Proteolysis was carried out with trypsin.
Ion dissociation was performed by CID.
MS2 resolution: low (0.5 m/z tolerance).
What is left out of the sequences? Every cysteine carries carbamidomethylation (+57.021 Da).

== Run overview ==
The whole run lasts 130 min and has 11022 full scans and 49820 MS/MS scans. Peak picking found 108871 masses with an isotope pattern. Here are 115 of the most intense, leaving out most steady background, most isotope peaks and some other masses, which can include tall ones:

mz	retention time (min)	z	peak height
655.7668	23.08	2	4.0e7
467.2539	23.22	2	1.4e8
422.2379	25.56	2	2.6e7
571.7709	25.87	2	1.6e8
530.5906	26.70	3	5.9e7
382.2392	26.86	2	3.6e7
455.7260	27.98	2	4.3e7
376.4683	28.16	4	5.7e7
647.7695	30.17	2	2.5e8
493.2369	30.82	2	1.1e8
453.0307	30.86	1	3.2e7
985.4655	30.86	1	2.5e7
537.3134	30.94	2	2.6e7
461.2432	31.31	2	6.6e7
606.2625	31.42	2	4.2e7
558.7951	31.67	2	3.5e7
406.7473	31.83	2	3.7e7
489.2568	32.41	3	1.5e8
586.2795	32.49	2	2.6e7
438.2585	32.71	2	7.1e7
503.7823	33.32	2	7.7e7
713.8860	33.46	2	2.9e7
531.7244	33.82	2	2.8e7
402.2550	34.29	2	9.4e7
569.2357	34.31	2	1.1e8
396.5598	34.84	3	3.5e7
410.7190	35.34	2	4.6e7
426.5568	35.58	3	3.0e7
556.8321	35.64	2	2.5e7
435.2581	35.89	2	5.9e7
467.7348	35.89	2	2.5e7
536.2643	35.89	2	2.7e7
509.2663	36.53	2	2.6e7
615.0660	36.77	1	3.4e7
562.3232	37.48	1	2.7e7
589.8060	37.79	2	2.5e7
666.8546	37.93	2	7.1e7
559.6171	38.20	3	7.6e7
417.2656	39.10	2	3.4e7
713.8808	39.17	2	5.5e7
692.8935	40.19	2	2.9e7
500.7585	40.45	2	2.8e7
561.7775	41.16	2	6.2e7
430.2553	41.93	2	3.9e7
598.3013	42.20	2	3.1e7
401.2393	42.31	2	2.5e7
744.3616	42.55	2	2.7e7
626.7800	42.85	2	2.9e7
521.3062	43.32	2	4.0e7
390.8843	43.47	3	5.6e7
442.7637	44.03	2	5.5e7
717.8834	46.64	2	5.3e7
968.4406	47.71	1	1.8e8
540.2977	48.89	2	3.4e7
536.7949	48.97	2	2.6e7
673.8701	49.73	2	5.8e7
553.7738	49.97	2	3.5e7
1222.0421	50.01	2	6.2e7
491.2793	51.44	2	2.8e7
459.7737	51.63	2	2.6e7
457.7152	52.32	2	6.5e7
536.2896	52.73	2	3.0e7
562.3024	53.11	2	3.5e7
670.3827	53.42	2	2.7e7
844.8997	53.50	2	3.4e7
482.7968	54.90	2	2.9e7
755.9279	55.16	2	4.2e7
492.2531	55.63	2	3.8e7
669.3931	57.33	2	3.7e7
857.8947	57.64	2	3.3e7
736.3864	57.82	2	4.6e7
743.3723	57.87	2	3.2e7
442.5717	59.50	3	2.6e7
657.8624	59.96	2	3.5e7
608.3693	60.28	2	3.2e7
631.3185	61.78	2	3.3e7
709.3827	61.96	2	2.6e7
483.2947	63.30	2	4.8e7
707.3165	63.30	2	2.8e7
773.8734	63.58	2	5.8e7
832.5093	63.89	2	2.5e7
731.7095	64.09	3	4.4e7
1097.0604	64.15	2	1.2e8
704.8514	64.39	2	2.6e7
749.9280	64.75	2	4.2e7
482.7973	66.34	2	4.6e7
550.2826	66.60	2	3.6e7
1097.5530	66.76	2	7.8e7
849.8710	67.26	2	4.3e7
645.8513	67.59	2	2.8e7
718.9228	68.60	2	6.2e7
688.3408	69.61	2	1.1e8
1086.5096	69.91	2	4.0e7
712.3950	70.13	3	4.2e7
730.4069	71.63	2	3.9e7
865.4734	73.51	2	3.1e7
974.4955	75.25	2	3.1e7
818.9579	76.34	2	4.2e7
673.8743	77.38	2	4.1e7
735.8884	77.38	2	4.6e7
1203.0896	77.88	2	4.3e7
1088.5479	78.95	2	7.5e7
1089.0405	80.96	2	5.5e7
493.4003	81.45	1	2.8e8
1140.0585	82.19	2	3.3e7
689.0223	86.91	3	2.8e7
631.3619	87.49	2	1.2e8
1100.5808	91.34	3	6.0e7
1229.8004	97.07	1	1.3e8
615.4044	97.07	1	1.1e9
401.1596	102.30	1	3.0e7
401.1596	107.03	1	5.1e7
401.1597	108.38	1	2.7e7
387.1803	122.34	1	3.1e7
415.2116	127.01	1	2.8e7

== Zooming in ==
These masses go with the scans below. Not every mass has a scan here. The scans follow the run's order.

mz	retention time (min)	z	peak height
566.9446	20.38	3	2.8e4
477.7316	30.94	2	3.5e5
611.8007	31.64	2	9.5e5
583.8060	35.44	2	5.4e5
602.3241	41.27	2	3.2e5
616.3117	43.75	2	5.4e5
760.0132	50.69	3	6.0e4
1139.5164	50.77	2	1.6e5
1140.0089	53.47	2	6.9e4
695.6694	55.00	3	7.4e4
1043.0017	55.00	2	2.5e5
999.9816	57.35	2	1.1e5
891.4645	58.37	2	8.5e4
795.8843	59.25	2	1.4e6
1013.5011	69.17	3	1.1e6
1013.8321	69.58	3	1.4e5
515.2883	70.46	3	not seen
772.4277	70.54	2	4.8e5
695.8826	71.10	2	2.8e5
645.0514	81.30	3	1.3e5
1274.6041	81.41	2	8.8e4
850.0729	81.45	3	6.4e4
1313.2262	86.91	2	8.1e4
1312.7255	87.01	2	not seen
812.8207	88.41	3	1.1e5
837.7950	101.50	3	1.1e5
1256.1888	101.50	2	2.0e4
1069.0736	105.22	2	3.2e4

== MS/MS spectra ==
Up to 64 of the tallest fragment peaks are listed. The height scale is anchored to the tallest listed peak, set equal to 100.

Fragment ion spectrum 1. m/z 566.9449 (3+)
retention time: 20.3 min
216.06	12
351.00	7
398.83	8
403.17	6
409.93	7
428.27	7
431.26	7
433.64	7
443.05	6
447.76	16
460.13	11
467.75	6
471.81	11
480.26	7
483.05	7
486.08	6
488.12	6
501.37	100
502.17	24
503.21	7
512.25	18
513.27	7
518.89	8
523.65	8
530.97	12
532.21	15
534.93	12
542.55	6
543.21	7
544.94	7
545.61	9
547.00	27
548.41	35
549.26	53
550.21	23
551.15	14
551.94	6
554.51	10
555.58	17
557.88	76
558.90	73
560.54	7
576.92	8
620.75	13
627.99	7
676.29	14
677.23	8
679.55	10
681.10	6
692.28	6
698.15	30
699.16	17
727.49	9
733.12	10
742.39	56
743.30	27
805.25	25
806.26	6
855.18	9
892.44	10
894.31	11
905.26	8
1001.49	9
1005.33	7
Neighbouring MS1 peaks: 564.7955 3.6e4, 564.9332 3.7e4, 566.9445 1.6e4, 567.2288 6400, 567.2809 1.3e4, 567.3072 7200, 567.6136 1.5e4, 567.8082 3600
Fragment ions: b2 = 216.06; y7^2 = 403.17; y4-NH3 = 443.05; b10^2 = 447.76; y4 = 460.13; y9^2 = 501.37; b11^2 = 512.25; y5 = 547.00; b12^2 = 576.92; b13^2 = 620.75; y6 = 676.29; y6 iso1 = 677.23; b8 = 698.15; b8 iso1 = 699.16; b15^2 or y15-H2O^2 = 733.12; y15^2 = 742.39; y7 = 805.25; b10 = 894.31; y9 = 1001.49
Potential peptides:
#1 SKPGEAGAPVEESPESK 99%

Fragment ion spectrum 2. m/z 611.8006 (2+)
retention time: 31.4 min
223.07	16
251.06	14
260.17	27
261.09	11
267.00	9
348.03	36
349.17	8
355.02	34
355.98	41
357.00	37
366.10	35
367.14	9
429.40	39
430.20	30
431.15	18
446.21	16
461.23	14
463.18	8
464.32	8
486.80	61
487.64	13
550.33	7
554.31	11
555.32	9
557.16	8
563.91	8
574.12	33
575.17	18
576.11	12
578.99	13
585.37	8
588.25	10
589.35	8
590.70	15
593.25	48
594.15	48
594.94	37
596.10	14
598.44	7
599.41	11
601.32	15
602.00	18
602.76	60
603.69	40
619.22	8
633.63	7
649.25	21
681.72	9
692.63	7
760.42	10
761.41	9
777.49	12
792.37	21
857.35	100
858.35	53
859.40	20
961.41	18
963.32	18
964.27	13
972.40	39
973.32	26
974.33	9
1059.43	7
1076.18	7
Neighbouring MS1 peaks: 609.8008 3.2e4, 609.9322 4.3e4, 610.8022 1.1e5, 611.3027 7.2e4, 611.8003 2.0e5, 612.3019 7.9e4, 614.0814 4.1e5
Fragment ions: a2 = 223.07; b2 = 251.06; y2 = 260.17; b3-H2O = 348.03; b3 = 366.10; b3 iso1 = 367.14; y8^2 = 429.40; y4 = 446.21; b4 = 463.18; y9^2 = 486.80; b5 = 550.33; y5-NH3 = 557.16; y5 = 574.12; parent-H2O^2 = 602.76; b6 = 649.25; y7 = 760.42; y8 = 857.35; y8 iso1 = 858.35; b9 = 963.32; b9 iso1 = 964.27; y9 = 972.40; y9 iso1 = 973.32
Potential peptides:
#1 YSDPSVQADIK 99%

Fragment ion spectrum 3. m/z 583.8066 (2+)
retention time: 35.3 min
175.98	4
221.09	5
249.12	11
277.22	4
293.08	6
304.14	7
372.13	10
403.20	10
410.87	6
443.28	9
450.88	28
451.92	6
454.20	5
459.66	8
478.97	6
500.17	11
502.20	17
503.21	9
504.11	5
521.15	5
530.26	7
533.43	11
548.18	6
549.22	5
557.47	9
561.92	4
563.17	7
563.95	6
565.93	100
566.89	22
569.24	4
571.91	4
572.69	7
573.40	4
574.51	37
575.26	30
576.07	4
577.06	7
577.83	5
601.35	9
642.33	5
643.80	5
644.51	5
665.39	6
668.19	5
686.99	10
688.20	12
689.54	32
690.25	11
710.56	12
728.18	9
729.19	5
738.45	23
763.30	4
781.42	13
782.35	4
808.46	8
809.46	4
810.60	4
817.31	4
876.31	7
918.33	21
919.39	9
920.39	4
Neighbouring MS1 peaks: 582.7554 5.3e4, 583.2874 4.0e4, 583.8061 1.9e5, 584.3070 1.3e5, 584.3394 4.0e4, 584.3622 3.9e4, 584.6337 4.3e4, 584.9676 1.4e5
Fragment ions: a2 = 221.09; b2 = 249.12; y2 = 304.14; y3 = 403.20; y8^2 = 459.66; y4 = 502.20; b5-H2O = 548.18; b5 = 565.93; b5 iso1 = 566.89; parent-H2O^2 = 574.51; y5 = 601.35; b6 = 665.39; y6 = 688.20; y7 = 817.31; y8 = 918.33; y8 iso1 = 919.39
Potential peptides:
#1 FTTESVVVER 99%

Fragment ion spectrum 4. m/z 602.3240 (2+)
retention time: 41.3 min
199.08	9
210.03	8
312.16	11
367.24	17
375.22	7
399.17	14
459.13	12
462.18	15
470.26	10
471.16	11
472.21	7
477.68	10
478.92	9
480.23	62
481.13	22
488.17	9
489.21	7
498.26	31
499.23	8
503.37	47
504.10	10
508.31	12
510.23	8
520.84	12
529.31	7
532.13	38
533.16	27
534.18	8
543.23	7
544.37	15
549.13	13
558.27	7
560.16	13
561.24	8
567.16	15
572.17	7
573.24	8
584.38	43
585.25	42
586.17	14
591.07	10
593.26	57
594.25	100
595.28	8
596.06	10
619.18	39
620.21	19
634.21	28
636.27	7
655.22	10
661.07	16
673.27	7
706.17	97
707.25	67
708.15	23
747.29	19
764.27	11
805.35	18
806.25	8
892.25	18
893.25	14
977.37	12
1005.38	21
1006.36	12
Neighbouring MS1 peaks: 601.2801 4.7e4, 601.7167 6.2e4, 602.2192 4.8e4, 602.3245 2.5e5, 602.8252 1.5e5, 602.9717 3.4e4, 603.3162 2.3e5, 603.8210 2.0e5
Fragment ions: b2 = 199.08; b3 = 312.16; b4 = 399.17; a5 = 470.26; b5-H2O = 480.23; b5-H2O iso1 = 481.13; b5 = 498.26; b5 iso1 = 499.23; y9^2 = 503.37; y4 = 532.13; b6-H2O = 567.16; parent-H2O^2 = 593.26; parent-NH3^2 = 594.25; y5 = 619.18; y5 iso1 = 620.21; y6 = 706.17; y7 = 805.35; y7 iso1 = 806.25; y8 = 892.25; y9 = 1005.38; y9 iso1 = 1006.36
Potential peptides:
#1 VVLSVSSPEMR 99%

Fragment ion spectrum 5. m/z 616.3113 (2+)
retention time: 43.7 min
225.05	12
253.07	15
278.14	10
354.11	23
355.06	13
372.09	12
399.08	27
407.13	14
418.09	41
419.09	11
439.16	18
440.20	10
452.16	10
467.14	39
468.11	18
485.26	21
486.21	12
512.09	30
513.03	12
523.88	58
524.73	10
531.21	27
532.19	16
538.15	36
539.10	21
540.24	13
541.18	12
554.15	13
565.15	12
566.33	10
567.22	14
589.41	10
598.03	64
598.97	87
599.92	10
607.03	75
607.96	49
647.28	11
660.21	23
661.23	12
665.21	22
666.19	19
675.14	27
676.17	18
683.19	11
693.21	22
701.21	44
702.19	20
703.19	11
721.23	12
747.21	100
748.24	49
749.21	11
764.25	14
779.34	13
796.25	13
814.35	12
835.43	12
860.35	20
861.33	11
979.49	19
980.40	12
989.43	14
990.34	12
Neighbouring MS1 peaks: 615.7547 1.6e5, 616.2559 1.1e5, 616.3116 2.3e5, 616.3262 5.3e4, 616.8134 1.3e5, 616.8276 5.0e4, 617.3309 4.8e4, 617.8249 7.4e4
Fragment ions: b2-H2O = 225.05; b3-H2O = 354.11; b3 = 372.09; y3 = 418.09; y3 iso1 = 419.09; b4-H2O = 467.14; b4 = 485.26; y4 = 531.21; b5-H2O = 554.15; parent-H2O^2 = 607.03; y5 = 660.21; y5 iso1 = 661.23; b6-H2O = 683.19; b6 = 701.21; b6 iso1 = 702.19; y6 = 747.21; y6 iso1 = 748.24; b7-H2O = 796.25; b7 = 814.35; y7 = 860.35; y7 iso1 = 861.33; y8 = 989.43
Potential peptides:
#1 ELEISELNER 99%

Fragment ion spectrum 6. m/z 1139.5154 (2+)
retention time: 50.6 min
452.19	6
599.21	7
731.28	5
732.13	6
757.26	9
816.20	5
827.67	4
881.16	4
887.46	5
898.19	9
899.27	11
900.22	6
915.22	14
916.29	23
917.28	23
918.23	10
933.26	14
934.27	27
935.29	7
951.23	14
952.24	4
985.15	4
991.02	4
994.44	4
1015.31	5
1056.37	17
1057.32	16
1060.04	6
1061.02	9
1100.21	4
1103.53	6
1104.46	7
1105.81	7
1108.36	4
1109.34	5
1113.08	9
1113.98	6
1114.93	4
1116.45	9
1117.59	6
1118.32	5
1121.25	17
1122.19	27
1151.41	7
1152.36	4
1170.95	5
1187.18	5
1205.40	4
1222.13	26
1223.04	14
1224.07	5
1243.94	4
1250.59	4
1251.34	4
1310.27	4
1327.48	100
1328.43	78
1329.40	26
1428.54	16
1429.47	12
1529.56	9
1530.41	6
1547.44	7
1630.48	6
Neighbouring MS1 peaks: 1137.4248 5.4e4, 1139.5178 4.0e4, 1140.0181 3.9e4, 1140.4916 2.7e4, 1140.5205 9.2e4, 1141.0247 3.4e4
Fragment ions: y4 = 452.19; y5 = 599.21; b7-H2O = 731.28; b7-NH3 = 732.13; y7 = 757.26; b9-H2O = 933.26; b9-NH3 = 934.27; b9-NH3 iso1 = 935.29; b9 = 951.23; b9 iso1 = 952.24; y10 = 1056.37; b11-NH3 = 1118.32; b12-NH3 = 1205.40; y13 = 1327.48; y13 iso1 = 1328.43; y14 = 1428.54; y14 iso1 = 1429.47; y15 = 1529.56; y15 iso1 = 1530.41
Potential peptides:
#1 SAFNNNTTTPSSPSDSAFFGTK 90%

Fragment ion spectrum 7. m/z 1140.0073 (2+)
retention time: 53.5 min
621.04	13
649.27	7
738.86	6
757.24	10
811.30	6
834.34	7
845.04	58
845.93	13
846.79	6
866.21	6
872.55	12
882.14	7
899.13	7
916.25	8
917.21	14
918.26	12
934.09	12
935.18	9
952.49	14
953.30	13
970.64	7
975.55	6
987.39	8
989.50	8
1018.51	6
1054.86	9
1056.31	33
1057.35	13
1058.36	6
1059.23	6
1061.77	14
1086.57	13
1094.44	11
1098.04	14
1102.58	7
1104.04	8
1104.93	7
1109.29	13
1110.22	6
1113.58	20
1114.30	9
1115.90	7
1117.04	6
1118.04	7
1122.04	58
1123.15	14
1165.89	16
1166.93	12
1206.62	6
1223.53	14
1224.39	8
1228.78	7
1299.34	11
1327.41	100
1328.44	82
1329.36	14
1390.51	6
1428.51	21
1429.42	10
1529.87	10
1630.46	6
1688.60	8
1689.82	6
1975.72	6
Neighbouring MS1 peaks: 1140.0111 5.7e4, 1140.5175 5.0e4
Fragment ions: b6 = 649.27; y7 = 757.24; b8-NH3 = 834.34; y8 = 872.55; b9 = 952.49; y19^2 = 987.39; y10 = 1056.31; y10 iso1 = 1057.35; b12-NH3 = 1206.62; b12 = 1223.53; b12 iso1 = 1224.39; y13 = 1327.41; y13 iso1 = 1328.44; b14-NH3 = 1390.51; y14 = 1428.51; y14 iso1 = 1429.42; y15 = 1529.87
Potential peptides:
#1 SAFNNN[+0.9840]TTTPSSPSDSAFFGTK 35%
#2 SAFN[+0.9840]NNTTTPSSPSDSAFFGTK 25%
#3 SAFNN[+0.9840]NTTTPSSPSDSAFFGTK 25%

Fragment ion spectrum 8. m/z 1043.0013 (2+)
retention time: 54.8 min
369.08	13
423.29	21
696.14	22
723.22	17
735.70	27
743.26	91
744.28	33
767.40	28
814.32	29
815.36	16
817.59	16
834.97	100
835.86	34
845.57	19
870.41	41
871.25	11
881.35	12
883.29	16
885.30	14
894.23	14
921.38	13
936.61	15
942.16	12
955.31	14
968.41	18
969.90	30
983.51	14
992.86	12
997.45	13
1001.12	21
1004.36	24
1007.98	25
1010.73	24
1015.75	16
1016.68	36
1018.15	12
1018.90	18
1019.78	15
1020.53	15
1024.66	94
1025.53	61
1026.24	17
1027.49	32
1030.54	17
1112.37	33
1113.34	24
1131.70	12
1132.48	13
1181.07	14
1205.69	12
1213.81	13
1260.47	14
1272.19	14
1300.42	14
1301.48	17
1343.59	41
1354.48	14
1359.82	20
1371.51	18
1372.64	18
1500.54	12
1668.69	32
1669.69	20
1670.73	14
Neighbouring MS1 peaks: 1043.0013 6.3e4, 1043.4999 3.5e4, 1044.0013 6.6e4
Fragment ions: y3 = 423.29; b7-H2O = 696.14; y5 = 723.22; b8-H2O = 767.40; y16^2 = 834.97; y17^2 = 870.41; y7 = 881.35; b10-H2O = 955.31; y8 = 968.41; b11 = 1030.54; y10 = 1112.37; y10 iso1 = 1113.34; y12 = 1300.42; y13-NH3 = 1354.48; y13 = 1371.51; y13 iso1 = 1372.64; y14 = 1500.54; y16 = 1668.69; y16 iso1 = 1669.69
Potential peptides:
#1 LMTAPAEASTGSSSANWLYK 99%

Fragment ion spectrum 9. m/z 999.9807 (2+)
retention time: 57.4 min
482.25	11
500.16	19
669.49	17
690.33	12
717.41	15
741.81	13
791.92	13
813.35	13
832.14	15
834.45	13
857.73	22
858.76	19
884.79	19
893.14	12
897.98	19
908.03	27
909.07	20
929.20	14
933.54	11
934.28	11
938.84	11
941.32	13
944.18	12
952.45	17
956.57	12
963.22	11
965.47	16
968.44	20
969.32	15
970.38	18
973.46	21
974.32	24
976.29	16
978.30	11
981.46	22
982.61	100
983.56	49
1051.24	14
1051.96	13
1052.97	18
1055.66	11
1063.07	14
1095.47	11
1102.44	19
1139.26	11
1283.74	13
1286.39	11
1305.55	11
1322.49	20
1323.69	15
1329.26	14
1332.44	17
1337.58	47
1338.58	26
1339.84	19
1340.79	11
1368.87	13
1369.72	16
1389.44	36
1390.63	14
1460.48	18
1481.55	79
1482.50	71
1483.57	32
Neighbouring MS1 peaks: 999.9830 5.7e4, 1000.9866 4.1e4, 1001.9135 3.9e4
Fragment ions: b5-H2O = 500.16; y6-H2O = 690.33; y14^2 = 791.92; y16^2 = 908.03; y13 = 1481.55; y13 iso1 = 1482.50
Potential peptides:
#1 IAMTTPVFTETVDTEESK 60%

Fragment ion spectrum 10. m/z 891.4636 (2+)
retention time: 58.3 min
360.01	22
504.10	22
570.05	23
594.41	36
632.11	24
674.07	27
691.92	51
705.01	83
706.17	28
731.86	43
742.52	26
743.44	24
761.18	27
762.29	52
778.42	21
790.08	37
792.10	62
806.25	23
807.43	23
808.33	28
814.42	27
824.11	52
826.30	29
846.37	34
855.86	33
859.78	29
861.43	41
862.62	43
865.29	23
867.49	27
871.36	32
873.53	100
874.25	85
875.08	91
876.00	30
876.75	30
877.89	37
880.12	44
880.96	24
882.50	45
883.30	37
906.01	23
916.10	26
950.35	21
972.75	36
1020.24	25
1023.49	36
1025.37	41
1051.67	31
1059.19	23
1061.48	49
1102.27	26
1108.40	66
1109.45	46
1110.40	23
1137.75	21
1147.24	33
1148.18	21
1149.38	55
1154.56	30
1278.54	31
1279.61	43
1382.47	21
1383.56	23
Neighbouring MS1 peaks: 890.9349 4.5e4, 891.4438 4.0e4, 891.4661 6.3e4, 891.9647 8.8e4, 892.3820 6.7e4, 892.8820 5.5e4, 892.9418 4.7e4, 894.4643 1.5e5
Fragment ions: b5 = 504.10; b7 = 674.07; y8 = 806.25; b9-H2O = 814.42; parent-H2O^2 = 882.50; y10 = 950.35; y11 = 1051.67; y12 = 1108.40; y12 iso1 = 1109.45; y14 = 1278.54
Potential peptides:
#1 SGM[+15.9949]VLGLGTGSTAAFAVAR 90%

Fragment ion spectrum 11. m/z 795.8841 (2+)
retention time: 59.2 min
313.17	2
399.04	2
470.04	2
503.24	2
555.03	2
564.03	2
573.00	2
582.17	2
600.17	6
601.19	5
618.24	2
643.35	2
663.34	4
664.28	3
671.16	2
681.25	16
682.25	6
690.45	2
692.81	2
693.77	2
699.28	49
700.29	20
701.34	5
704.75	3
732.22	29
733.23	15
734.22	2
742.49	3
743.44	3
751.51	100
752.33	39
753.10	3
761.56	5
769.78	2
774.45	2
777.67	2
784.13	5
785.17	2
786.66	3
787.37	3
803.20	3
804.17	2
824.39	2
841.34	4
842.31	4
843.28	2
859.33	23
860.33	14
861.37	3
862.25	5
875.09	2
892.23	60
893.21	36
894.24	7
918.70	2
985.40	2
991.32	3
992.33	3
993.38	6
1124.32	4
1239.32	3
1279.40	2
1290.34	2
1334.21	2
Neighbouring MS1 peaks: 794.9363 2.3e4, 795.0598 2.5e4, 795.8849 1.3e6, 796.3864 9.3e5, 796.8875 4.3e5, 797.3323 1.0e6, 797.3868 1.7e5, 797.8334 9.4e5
Fragment ions: b7 = 600.17; y6-NH3 = 618.24; b8-H2O = 681.25; b8-H2O iso1 = 682.25; b8 = 699.28; b8 iso1 = 700.29; y7 = 732.22; y7 iso1 = 733.23; b9-H2O = 841.34; b9 = 859.33; b9 iso1 = 860.33; y8 = 892.23; y8 iso1 = 893.21; y9 = 991.32
Potential peptides:
#1 AGLASSLVCPCATNVA 90%

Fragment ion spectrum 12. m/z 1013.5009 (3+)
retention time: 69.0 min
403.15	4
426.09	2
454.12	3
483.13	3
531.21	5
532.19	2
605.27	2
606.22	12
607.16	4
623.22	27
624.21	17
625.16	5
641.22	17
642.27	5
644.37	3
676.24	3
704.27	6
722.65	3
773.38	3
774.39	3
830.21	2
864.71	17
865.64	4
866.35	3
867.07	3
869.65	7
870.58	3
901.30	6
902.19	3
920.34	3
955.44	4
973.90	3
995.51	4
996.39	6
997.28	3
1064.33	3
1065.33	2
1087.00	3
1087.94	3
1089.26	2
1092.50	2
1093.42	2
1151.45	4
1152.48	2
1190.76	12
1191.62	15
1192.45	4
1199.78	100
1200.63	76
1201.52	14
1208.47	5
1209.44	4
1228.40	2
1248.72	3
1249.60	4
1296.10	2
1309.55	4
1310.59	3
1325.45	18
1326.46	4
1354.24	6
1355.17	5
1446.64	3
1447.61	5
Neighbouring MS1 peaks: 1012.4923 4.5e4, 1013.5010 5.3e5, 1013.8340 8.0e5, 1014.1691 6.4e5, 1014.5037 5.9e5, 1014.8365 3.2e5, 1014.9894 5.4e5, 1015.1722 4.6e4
Fragment ions: y4 = 403.15; b5-NH3 = 454.12; y5 = 531.21; y5 iso1 = 532.19; b7-H2O = 623.22; b7 = 641.22; b7 iso1 = 642.27; y6 = 644.37; y7 = 773.38; b10 = 866.35; y8 = 901.30; y8 iso1 = 902.19; y9 = 1064.33; y9 iso1 = 1065.33; y19^2 = 1087.00; b12 = 1093.42; y10 = 1151.45; y10 iso1 = 1152.48; y22-H2O^2 = 1190.76; y22^2 = 1199.78; y11 = 1208.47; y11 iso1 = 1209.44; y12 = 1309.55; y12 iso1 = 1310.59; b26^2 = 1354.24; b28^2 = 1446.64
Potential peptides:
#1 GTPTNAVPGAQVSSLWYTGSYQELQANAK 99%

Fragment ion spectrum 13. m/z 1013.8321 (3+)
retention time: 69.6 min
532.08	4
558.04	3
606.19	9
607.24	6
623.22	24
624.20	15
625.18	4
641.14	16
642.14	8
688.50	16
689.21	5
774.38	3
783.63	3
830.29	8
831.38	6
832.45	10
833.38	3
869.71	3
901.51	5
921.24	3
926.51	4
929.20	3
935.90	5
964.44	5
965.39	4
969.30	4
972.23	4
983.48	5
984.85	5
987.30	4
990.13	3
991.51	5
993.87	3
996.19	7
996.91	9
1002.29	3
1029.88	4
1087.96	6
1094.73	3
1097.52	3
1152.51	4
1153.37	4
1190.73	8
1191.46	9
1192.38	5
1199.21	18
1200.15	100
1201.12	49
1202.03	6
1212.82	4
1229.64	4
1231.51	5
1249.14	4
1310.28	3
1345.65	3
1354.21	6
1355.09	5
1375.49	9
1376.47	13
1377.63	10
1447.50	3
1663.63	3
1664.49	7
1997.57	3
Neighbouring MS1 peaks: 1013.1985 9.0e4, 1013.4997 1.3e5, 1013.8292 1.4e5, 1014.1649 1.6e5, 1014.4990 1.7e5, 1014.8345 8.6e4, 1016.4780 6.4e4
Against scan 12, the neutral mass is about 0.99 Da heavier. Shared peaks include scan 12's b7, b26^2 and y22^2.
Fragment ions: y5 = 532.08; b7-H2O = 623.22; b7 = 641.14; b7 iso1 = 642.14; y7 = 774.38; y14^2 = 830.29; y10 = 1152.51; y22^2 = 1200.15; b26^2 = 1354.21
Potential peptides:
#1 GTPTNAVPGAQVSSLWYTGSYQELQAN[+0.9840]AK 65%
#2 GTPTNAVPGAQVSSLWYTGSYQELQ[+0.9840]ANAK 10%

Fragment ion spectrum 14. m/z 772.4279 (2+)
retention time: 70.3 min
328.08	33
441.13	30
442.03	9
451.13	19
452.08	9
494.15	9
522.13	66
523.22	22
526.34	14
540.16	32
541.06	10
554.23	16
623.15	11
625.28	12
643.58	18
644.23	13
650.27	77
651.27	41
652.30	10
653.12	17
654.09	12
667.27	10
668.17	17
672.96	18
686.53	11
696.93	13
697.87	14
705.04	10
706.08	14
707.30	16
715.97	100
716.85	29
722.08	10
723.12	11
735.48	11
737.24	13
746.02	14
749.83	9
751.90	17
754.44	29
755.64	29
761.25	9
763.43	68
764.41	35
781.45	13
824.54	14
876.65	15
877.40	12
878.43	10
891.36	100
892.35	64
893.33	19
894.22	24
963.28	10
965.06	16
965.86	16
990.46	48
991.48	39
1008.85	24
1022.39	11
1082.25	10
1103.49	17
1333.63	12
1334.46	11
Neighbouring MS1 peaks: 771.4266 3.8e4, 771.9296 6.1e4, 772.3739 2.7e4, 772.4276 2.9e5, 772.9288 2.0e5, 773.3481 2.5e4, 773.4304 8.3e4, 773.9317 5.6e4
Fragment ions: b4 = 441.13; b4 iso1 = 442.03; y3 = 451.13; y4 = 522.13; y4 iso1 = 523.22; b5 = 554.23; a6 = 625.28; y5 = 650.27; y5 iso1 = 651.27; b6 = 653.12; y11^2 = 667.27; y12^2 = 715.97; b8-NH3 = 877.40; y7 = 891.36; y7 iso1 = 892.35; y8 = 990.46; b9 = 1022.39; y9 = 1103.49; y11 = 1333.63; y11 iso1 = 1334.46
Potential peptides:
#1 IPDDLVQIQAYIR 99%

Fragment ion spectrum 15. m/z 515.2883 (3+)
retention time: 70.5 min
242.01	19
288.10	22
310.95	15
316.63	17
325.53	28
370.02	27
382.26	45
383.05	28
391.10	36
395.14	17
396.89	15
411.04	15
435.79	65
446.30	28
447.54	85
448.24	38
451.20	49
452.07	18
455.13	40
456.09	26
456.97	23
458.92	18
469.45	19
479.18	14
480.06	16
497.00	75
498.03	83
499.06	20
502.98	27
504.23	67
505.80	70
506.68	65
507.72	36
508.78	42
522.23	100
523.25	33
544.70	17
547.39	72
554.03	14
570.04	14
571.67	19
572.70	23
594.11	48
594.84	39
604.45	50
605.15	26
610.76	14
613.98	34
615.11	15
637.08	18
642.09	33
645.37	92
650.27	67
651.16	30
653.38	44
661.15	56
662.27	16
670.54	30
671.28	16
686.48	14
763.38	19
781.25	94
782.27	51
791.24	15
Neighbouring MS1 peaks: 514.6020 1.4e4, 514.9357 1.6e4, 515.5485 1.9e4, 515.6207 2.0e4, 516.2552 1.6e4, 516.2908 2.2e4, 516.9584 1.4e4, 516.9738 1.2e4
Same neutral mass as scan 14, in a different charge state and at about the same time. The peaks in common include scan 14's b6, y3, y4 and y5.
Fragment ions: y2 = 288.10; y6^2 or b7-H2O^2 = 382.26; b7^2 = 391.10; y7^2 = 446.30; b8^2 = 447.54; y3 = 451.20; y3 iso1 = 452.07; y4-H2O = 504.23; y4 = 522.23; y4 iso1 = 523.25; b10^2 = 547.39; y5 = 650.27; y5 iso1 = 651.16; b6 = 653.38; y6 = 763.38; b7 = 781.25; b7 iso1 = 782.27
Potential peptides:
#1 IPDDLVQIQAYIR 99%

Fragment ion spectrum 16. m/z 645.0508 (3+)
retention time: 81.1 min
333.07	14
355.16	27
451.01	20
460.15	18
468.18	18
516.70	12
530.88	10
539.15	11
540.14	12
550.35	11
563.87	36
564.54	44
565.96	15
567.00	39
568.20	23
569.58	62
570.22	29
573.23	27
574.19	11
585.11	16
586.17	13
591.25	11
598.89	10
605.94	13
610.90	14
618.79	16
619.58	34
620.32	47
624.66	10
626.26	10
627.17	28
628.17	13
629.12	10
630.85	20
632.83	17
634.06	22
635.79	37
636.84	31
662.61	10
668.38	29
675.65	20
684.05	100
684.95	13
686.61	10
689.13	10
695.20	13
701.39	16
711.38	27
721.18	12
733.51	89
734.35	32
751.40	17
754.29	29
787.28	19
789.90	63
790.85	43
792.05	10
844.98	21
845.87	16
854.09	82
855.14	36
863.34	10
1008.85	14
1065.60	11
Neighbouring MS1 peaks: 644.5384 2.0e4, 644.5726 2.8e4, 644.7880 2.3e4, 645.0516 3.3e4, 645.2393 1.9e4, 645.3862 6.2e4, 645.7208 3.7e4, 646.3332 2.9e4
Fragment ions: b3 = 355.16; b4 = 468.18; b5-NH3 = 550.35; y11^2 = 620.32; y12^2 = 684.05; y13^2 = 733.51; y14^2 = 789.90; y15^2 = 854.09
Potential peptides:
#1 LLQLVQPAFQSILGHLR 90%

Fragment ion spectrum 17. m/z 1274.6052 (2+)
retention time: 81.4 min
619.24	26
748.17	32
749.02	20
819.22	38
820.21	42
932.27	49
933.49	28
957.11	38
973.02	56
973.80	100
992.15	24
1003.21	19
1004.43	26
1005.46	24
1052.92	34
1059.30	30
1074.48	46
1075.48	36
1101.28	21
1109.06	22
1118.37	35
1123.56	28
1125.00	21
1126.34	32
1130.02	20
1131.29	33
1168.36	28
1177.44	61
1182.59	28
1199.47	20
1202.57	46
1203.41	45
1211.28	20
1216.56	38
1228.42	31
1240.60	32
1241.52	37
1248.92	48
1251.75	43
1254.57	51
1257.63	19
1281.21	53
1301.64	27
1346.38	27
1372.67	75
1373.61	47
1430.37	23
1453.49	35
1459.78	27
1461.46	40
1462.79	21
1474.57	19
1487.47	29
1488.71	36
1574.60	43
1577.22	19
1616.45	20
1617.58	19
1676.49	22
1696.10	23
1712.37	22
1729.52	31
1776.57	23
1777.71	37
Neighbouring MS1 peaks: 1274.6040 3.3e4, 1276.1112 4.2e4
Fragment ions: y5 = 619.24; y6 = 748.17; y7 = 819.22; y8 = 932.27; y9 or a10 = 1003.21; y10 = 1074.48; y10 iso1 = 1075.48; b11 = 1118.37; y22^2 = 1182.59; y11 = 1202.57; y12 = 1301.64; b13 = 1346.38; y13 = 1430.37; b14 = 1474.57; y15 = 1574.60; b16 = 1616.45; b16 iso1 = 1617.58; b17 = 1729.52; y17 = 1776.57
Potential peptides:
#1 AIELDTESDGSEVQAALAEWTGQK 99%

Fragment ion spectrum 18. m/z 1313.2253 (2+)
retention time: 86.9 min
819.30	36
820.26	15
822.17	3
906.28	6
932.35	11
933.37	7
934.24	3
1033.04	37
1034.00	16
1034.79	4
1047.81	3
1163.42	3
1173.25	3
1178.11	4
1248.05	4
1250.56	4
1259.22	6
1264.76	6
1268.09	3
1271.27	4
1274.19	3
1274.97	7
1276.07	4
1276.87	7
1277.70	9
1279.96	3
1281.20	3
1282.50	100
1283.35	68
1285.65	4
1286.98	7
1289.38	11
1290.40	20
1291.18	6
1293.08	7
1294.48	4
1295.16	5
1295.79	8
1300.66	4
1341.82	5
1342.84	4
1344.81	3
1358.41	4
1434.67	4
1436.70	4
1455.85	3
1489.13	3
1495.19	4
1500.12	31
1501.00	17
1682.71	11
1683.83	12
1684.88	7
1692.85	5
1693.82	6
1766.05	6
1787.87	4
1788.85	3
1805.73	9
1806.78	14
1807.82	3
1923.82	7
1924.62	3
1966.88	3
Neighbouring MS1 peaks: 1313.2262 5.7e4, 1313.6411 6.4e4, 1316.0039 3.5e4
Fragment ions: no ion series assigned
Potential peptides: no reliable match

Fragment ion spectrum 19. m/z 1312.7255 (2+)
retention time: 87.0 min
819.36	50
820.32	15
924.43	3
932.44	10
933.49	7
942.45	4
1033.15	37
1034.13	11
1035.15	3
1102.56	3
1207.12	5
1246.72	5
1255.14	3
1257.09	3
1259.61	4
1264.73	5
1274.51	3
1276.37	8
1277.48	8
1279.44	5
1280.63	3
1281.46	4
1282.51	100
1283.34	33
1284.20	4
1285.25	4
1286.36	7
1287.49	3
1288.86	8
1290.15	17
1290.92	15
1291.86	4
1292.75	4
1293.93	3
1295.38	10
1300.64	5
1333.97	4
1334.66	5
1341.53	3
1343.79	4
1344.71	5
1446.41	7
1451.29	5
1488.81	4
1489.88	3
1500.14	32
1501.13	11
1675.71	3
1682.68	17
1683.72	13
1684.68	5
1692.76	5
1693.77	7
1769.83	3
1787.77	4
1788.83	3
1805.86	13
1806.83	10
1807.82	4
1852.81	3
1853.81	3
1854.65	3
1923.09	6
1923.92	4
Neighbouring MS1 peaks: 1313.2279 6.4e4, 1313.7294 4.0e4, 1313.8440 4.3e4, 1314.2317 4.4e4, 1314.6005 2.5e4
Fragment ions: y8 = 819.36; y8 iso1 = 820.32; b10-H2O = 924.43; y9 = 932.44; y9 iso1 = 933.49; b10 = 942.45; y11 = 1102.56; b13-NH3 = 1264.73; b13 = 1281.46; y13 = 1343.79; b17-NH3 = 1675.71; y16 = 1682.68; y16 iso1 = 1683.72; b17 = 1692.76; b18 = 1805.86; b18 iso1 = 1806.83; y18 = 1852.81; y18 iso1 = 1853.81
Potential peptides:
#1 ISTASAQLGLPELQLGIIPGFGGTQR 60%

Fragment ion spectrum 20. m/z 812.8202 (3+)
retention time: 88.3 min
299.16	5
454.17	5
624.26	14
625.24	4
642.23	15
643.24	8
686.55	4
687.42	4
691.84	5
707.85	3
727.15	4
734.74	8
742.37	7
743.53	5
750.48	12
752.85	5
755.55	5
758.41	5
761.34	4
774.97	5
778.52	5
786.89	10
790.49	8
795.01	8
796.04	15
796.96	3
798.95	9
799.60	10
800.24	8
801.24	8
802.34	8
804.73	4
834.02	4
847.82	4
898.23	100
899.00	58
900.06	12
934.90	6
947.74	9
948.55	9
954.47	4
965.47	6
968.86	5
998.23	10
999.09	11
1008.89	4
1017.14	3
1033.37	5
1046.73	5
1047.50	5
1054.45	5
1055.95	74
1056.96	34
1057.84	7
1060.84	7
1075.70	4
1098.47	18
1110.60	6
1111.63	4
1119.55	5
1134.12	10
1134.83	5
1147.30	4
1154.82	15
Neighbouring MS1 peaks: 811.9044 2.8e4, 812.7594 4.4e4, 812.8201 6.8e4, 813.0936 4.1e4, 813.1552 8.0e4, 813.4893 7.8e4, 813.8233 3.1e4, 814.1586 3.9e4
Fragment ions: b7-H2O = 624.26; b7-H2O iso1 = 625.24; b7 = 642.23; b7 iso1 = 643.24; y15^2 = 800.24; y17^2 = 898.23; y18^2 = 947.74; y19^2 = 998.23; y20^2 = 1055.95; y10 = 1119.55; y22^2 = 1134.12
Potential peptides:
#1 GLGVDTVPVLIGPVSYLLLSKPAK 90%

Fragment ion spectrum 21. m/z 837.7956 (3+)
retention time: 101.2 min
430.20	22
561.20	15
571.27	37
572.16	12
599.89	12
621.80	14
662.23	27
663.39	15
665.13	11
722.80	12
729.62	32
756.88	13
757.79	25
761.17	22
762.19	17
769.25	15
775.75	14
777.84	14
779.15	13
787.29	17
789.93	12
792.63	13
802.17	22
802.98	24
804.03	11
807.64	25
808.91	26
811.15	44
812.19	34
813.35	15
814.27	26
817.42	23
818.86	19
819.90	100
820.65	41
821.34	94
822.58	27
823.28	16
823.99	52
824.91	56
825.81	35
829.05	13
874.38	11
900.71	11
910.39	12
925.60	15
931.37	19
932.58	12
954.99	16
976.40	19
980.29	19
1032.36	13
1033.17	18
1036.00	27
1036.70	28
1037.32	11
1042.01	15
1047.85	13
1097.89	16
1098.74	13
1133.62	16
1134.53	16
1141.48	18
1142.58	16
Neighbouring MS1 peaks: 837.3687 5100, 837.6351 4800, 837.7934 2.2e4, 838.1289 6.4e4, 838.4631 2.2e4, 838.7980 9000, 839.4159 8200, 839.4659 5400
Fragment ions: y4 = 430.20; y5 = 561.20; y11^2 = 571.27; y12^2 = 599.89; b13^2 = 621.80; y6 = 662.23; y6 iso1 = 663.39; y15^2 = 729.62; y7 = 761.17; b18^2 = 819.90; y8 = 874.38; b20^2 = 925.60; y9 = 931.37; b23^2 = 1097.89; b24^2 = 1133.62; y11 = 1141.48; y11 iso1 = 1142.58
Potential peptides:
#1 ASIGPETTALIMGAGPIGLVTMLAAR 90%

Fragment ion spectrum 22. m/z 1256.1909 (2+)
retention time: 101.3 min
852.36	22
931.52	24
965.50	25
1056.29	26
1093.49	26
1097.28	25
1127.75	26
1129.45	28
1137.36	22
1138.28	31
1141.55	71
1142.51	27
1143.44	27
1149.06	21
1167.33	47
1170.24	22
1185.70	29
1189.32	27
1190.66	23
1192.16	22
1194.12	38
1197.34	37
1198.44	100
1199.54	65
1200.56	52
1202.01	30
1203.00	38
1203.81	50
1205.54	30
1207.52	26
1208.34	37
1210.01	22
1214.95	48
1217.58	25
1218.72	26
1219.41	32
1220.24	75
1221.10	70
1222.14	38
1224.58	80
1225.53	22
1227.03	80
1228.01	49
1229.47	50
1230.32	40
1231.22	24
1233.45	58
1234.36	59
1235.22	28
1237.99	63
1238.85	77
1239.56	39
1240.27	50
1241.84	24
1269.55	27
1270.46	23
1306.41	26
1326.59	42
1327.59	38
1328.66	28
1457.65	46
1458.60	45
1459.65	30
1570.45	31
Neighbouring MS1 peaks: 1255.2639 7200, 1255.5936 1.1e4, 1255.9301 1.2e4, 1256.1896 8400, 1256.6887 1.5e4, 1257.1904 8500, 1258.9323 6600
Fragment ions: y9 = 931.52; y11 = 1141.55; y11 iso1 = 1142.51; b12 = 1185.70; y12 = 1198.44; y12 iso1 = 1199.54; y13 = 1269.55; y13 iso1 = 1270.46; y14 = 1326.59; y14 iso1 = 1327.59; y15 = 1457.65; y15 iso1 = 1458.60
Potential peptides:
#1 ASIGPETTALIMGAGPIGLVTMLAAR 90%

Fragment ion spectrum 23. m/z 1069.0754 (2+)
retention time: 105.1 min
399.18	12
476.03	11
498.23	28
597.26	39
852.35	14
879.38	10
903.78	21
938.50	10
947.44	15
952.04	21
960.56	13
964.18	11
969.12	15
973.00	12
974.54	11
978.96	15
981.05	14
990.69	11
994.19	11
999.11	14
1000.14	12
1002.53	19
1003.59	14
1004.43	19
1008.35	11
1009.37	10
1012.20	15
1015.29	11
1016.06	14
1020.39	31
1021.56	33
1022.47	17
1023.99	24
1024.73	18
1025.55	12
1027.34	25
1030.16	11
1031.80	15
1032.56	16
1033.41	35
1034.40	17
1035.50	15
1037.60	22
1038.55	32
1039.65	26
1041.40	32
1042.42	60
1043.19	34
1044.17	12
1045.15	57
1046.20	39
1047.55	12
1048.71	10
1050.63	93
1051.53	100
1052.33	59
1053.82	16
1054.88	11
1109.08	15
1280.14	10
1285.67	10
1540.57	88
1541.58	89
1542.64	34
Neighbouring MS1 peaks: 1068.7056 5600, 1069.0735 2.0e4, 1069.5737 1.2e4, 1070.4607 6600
Fragment ions: y4 = 476.03; b5 = 498.23; b6 = 597.26; y7 = 852.35; b12 = 1285.67; y13 = 1540.57; y13 iso1 = 1541.58
Potential peptides:
#1 VVDALVPLAEMFNYVSTLR 55%
#2 PPPPHAAPPPAGPPDGKGRPAR 5%

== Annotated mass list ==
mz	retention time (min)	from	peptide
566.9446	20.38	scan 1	SKPGEAGAPVEESPESK
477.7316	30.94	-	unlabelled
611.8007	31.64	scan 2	YSDPSVQADIK
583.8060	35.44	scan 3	FTTESVVVER
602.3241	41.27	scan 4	VVLSVSSPEMR
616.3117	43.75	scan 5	ELEISELNER
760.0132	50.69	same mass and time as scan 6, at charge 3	SAFNNNTTTPSSPSDSAFFGTK
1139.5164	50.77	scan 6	SAFNNNTTTPSSPSDSAFFGTK
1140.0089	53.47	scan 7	SAFNNN[+0.9840]TTTPSSPSDSAFFGTK (site uncertain)
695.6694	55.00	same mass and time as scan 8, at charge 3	LMTAPAEASTGSSSANWLYK
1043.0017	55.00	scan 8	LMTAPAEASTGSSSANWLYK
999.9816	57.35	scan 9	IAMTTPVFTETVDTEESK (uncertain)
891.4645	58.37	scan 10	SGM[+15.9949]VLGLGTGSTAAFAVAR
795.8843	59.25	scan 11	AGLASSLVCPCATNVA
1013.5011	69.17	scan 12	GTPTNAVPGAQVSSLWYTGSYQELQANAK
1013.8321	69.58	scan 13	GTPTNAVPGAQVSSLWYTGSYQELQAN[+0.9840]AK (uncertain)
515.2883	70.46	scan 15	IPDDLVQIQAYIR
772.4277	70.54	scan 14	IPDDLVQIQAYIR
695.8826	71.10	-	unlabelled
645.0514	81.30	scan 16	LLQLVQPAFQSILGHLR
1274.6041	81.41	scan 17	AIELDTESDGSEVQAALAEWTGQK
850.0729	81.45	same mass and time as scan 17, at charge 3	AIELDTESDGSEVQAALAEWTGQK
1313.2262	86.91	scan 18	unlabelled
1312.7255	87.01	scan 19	ISTASAQLGLPELQLGIIPGFGGTQR (uncertain)
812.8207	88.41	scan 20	GLGVDTVPVLIGPVSYLLLSKPAK
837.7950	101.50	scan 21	ASIGPETTALIMGAGPIGLVTMLAAR
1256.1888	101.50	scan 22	ASIGPETTALIMGAGPIGLVTMLAAR
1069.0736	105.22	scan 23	VVDALVPLAEMFNYVSTLR (uncertain)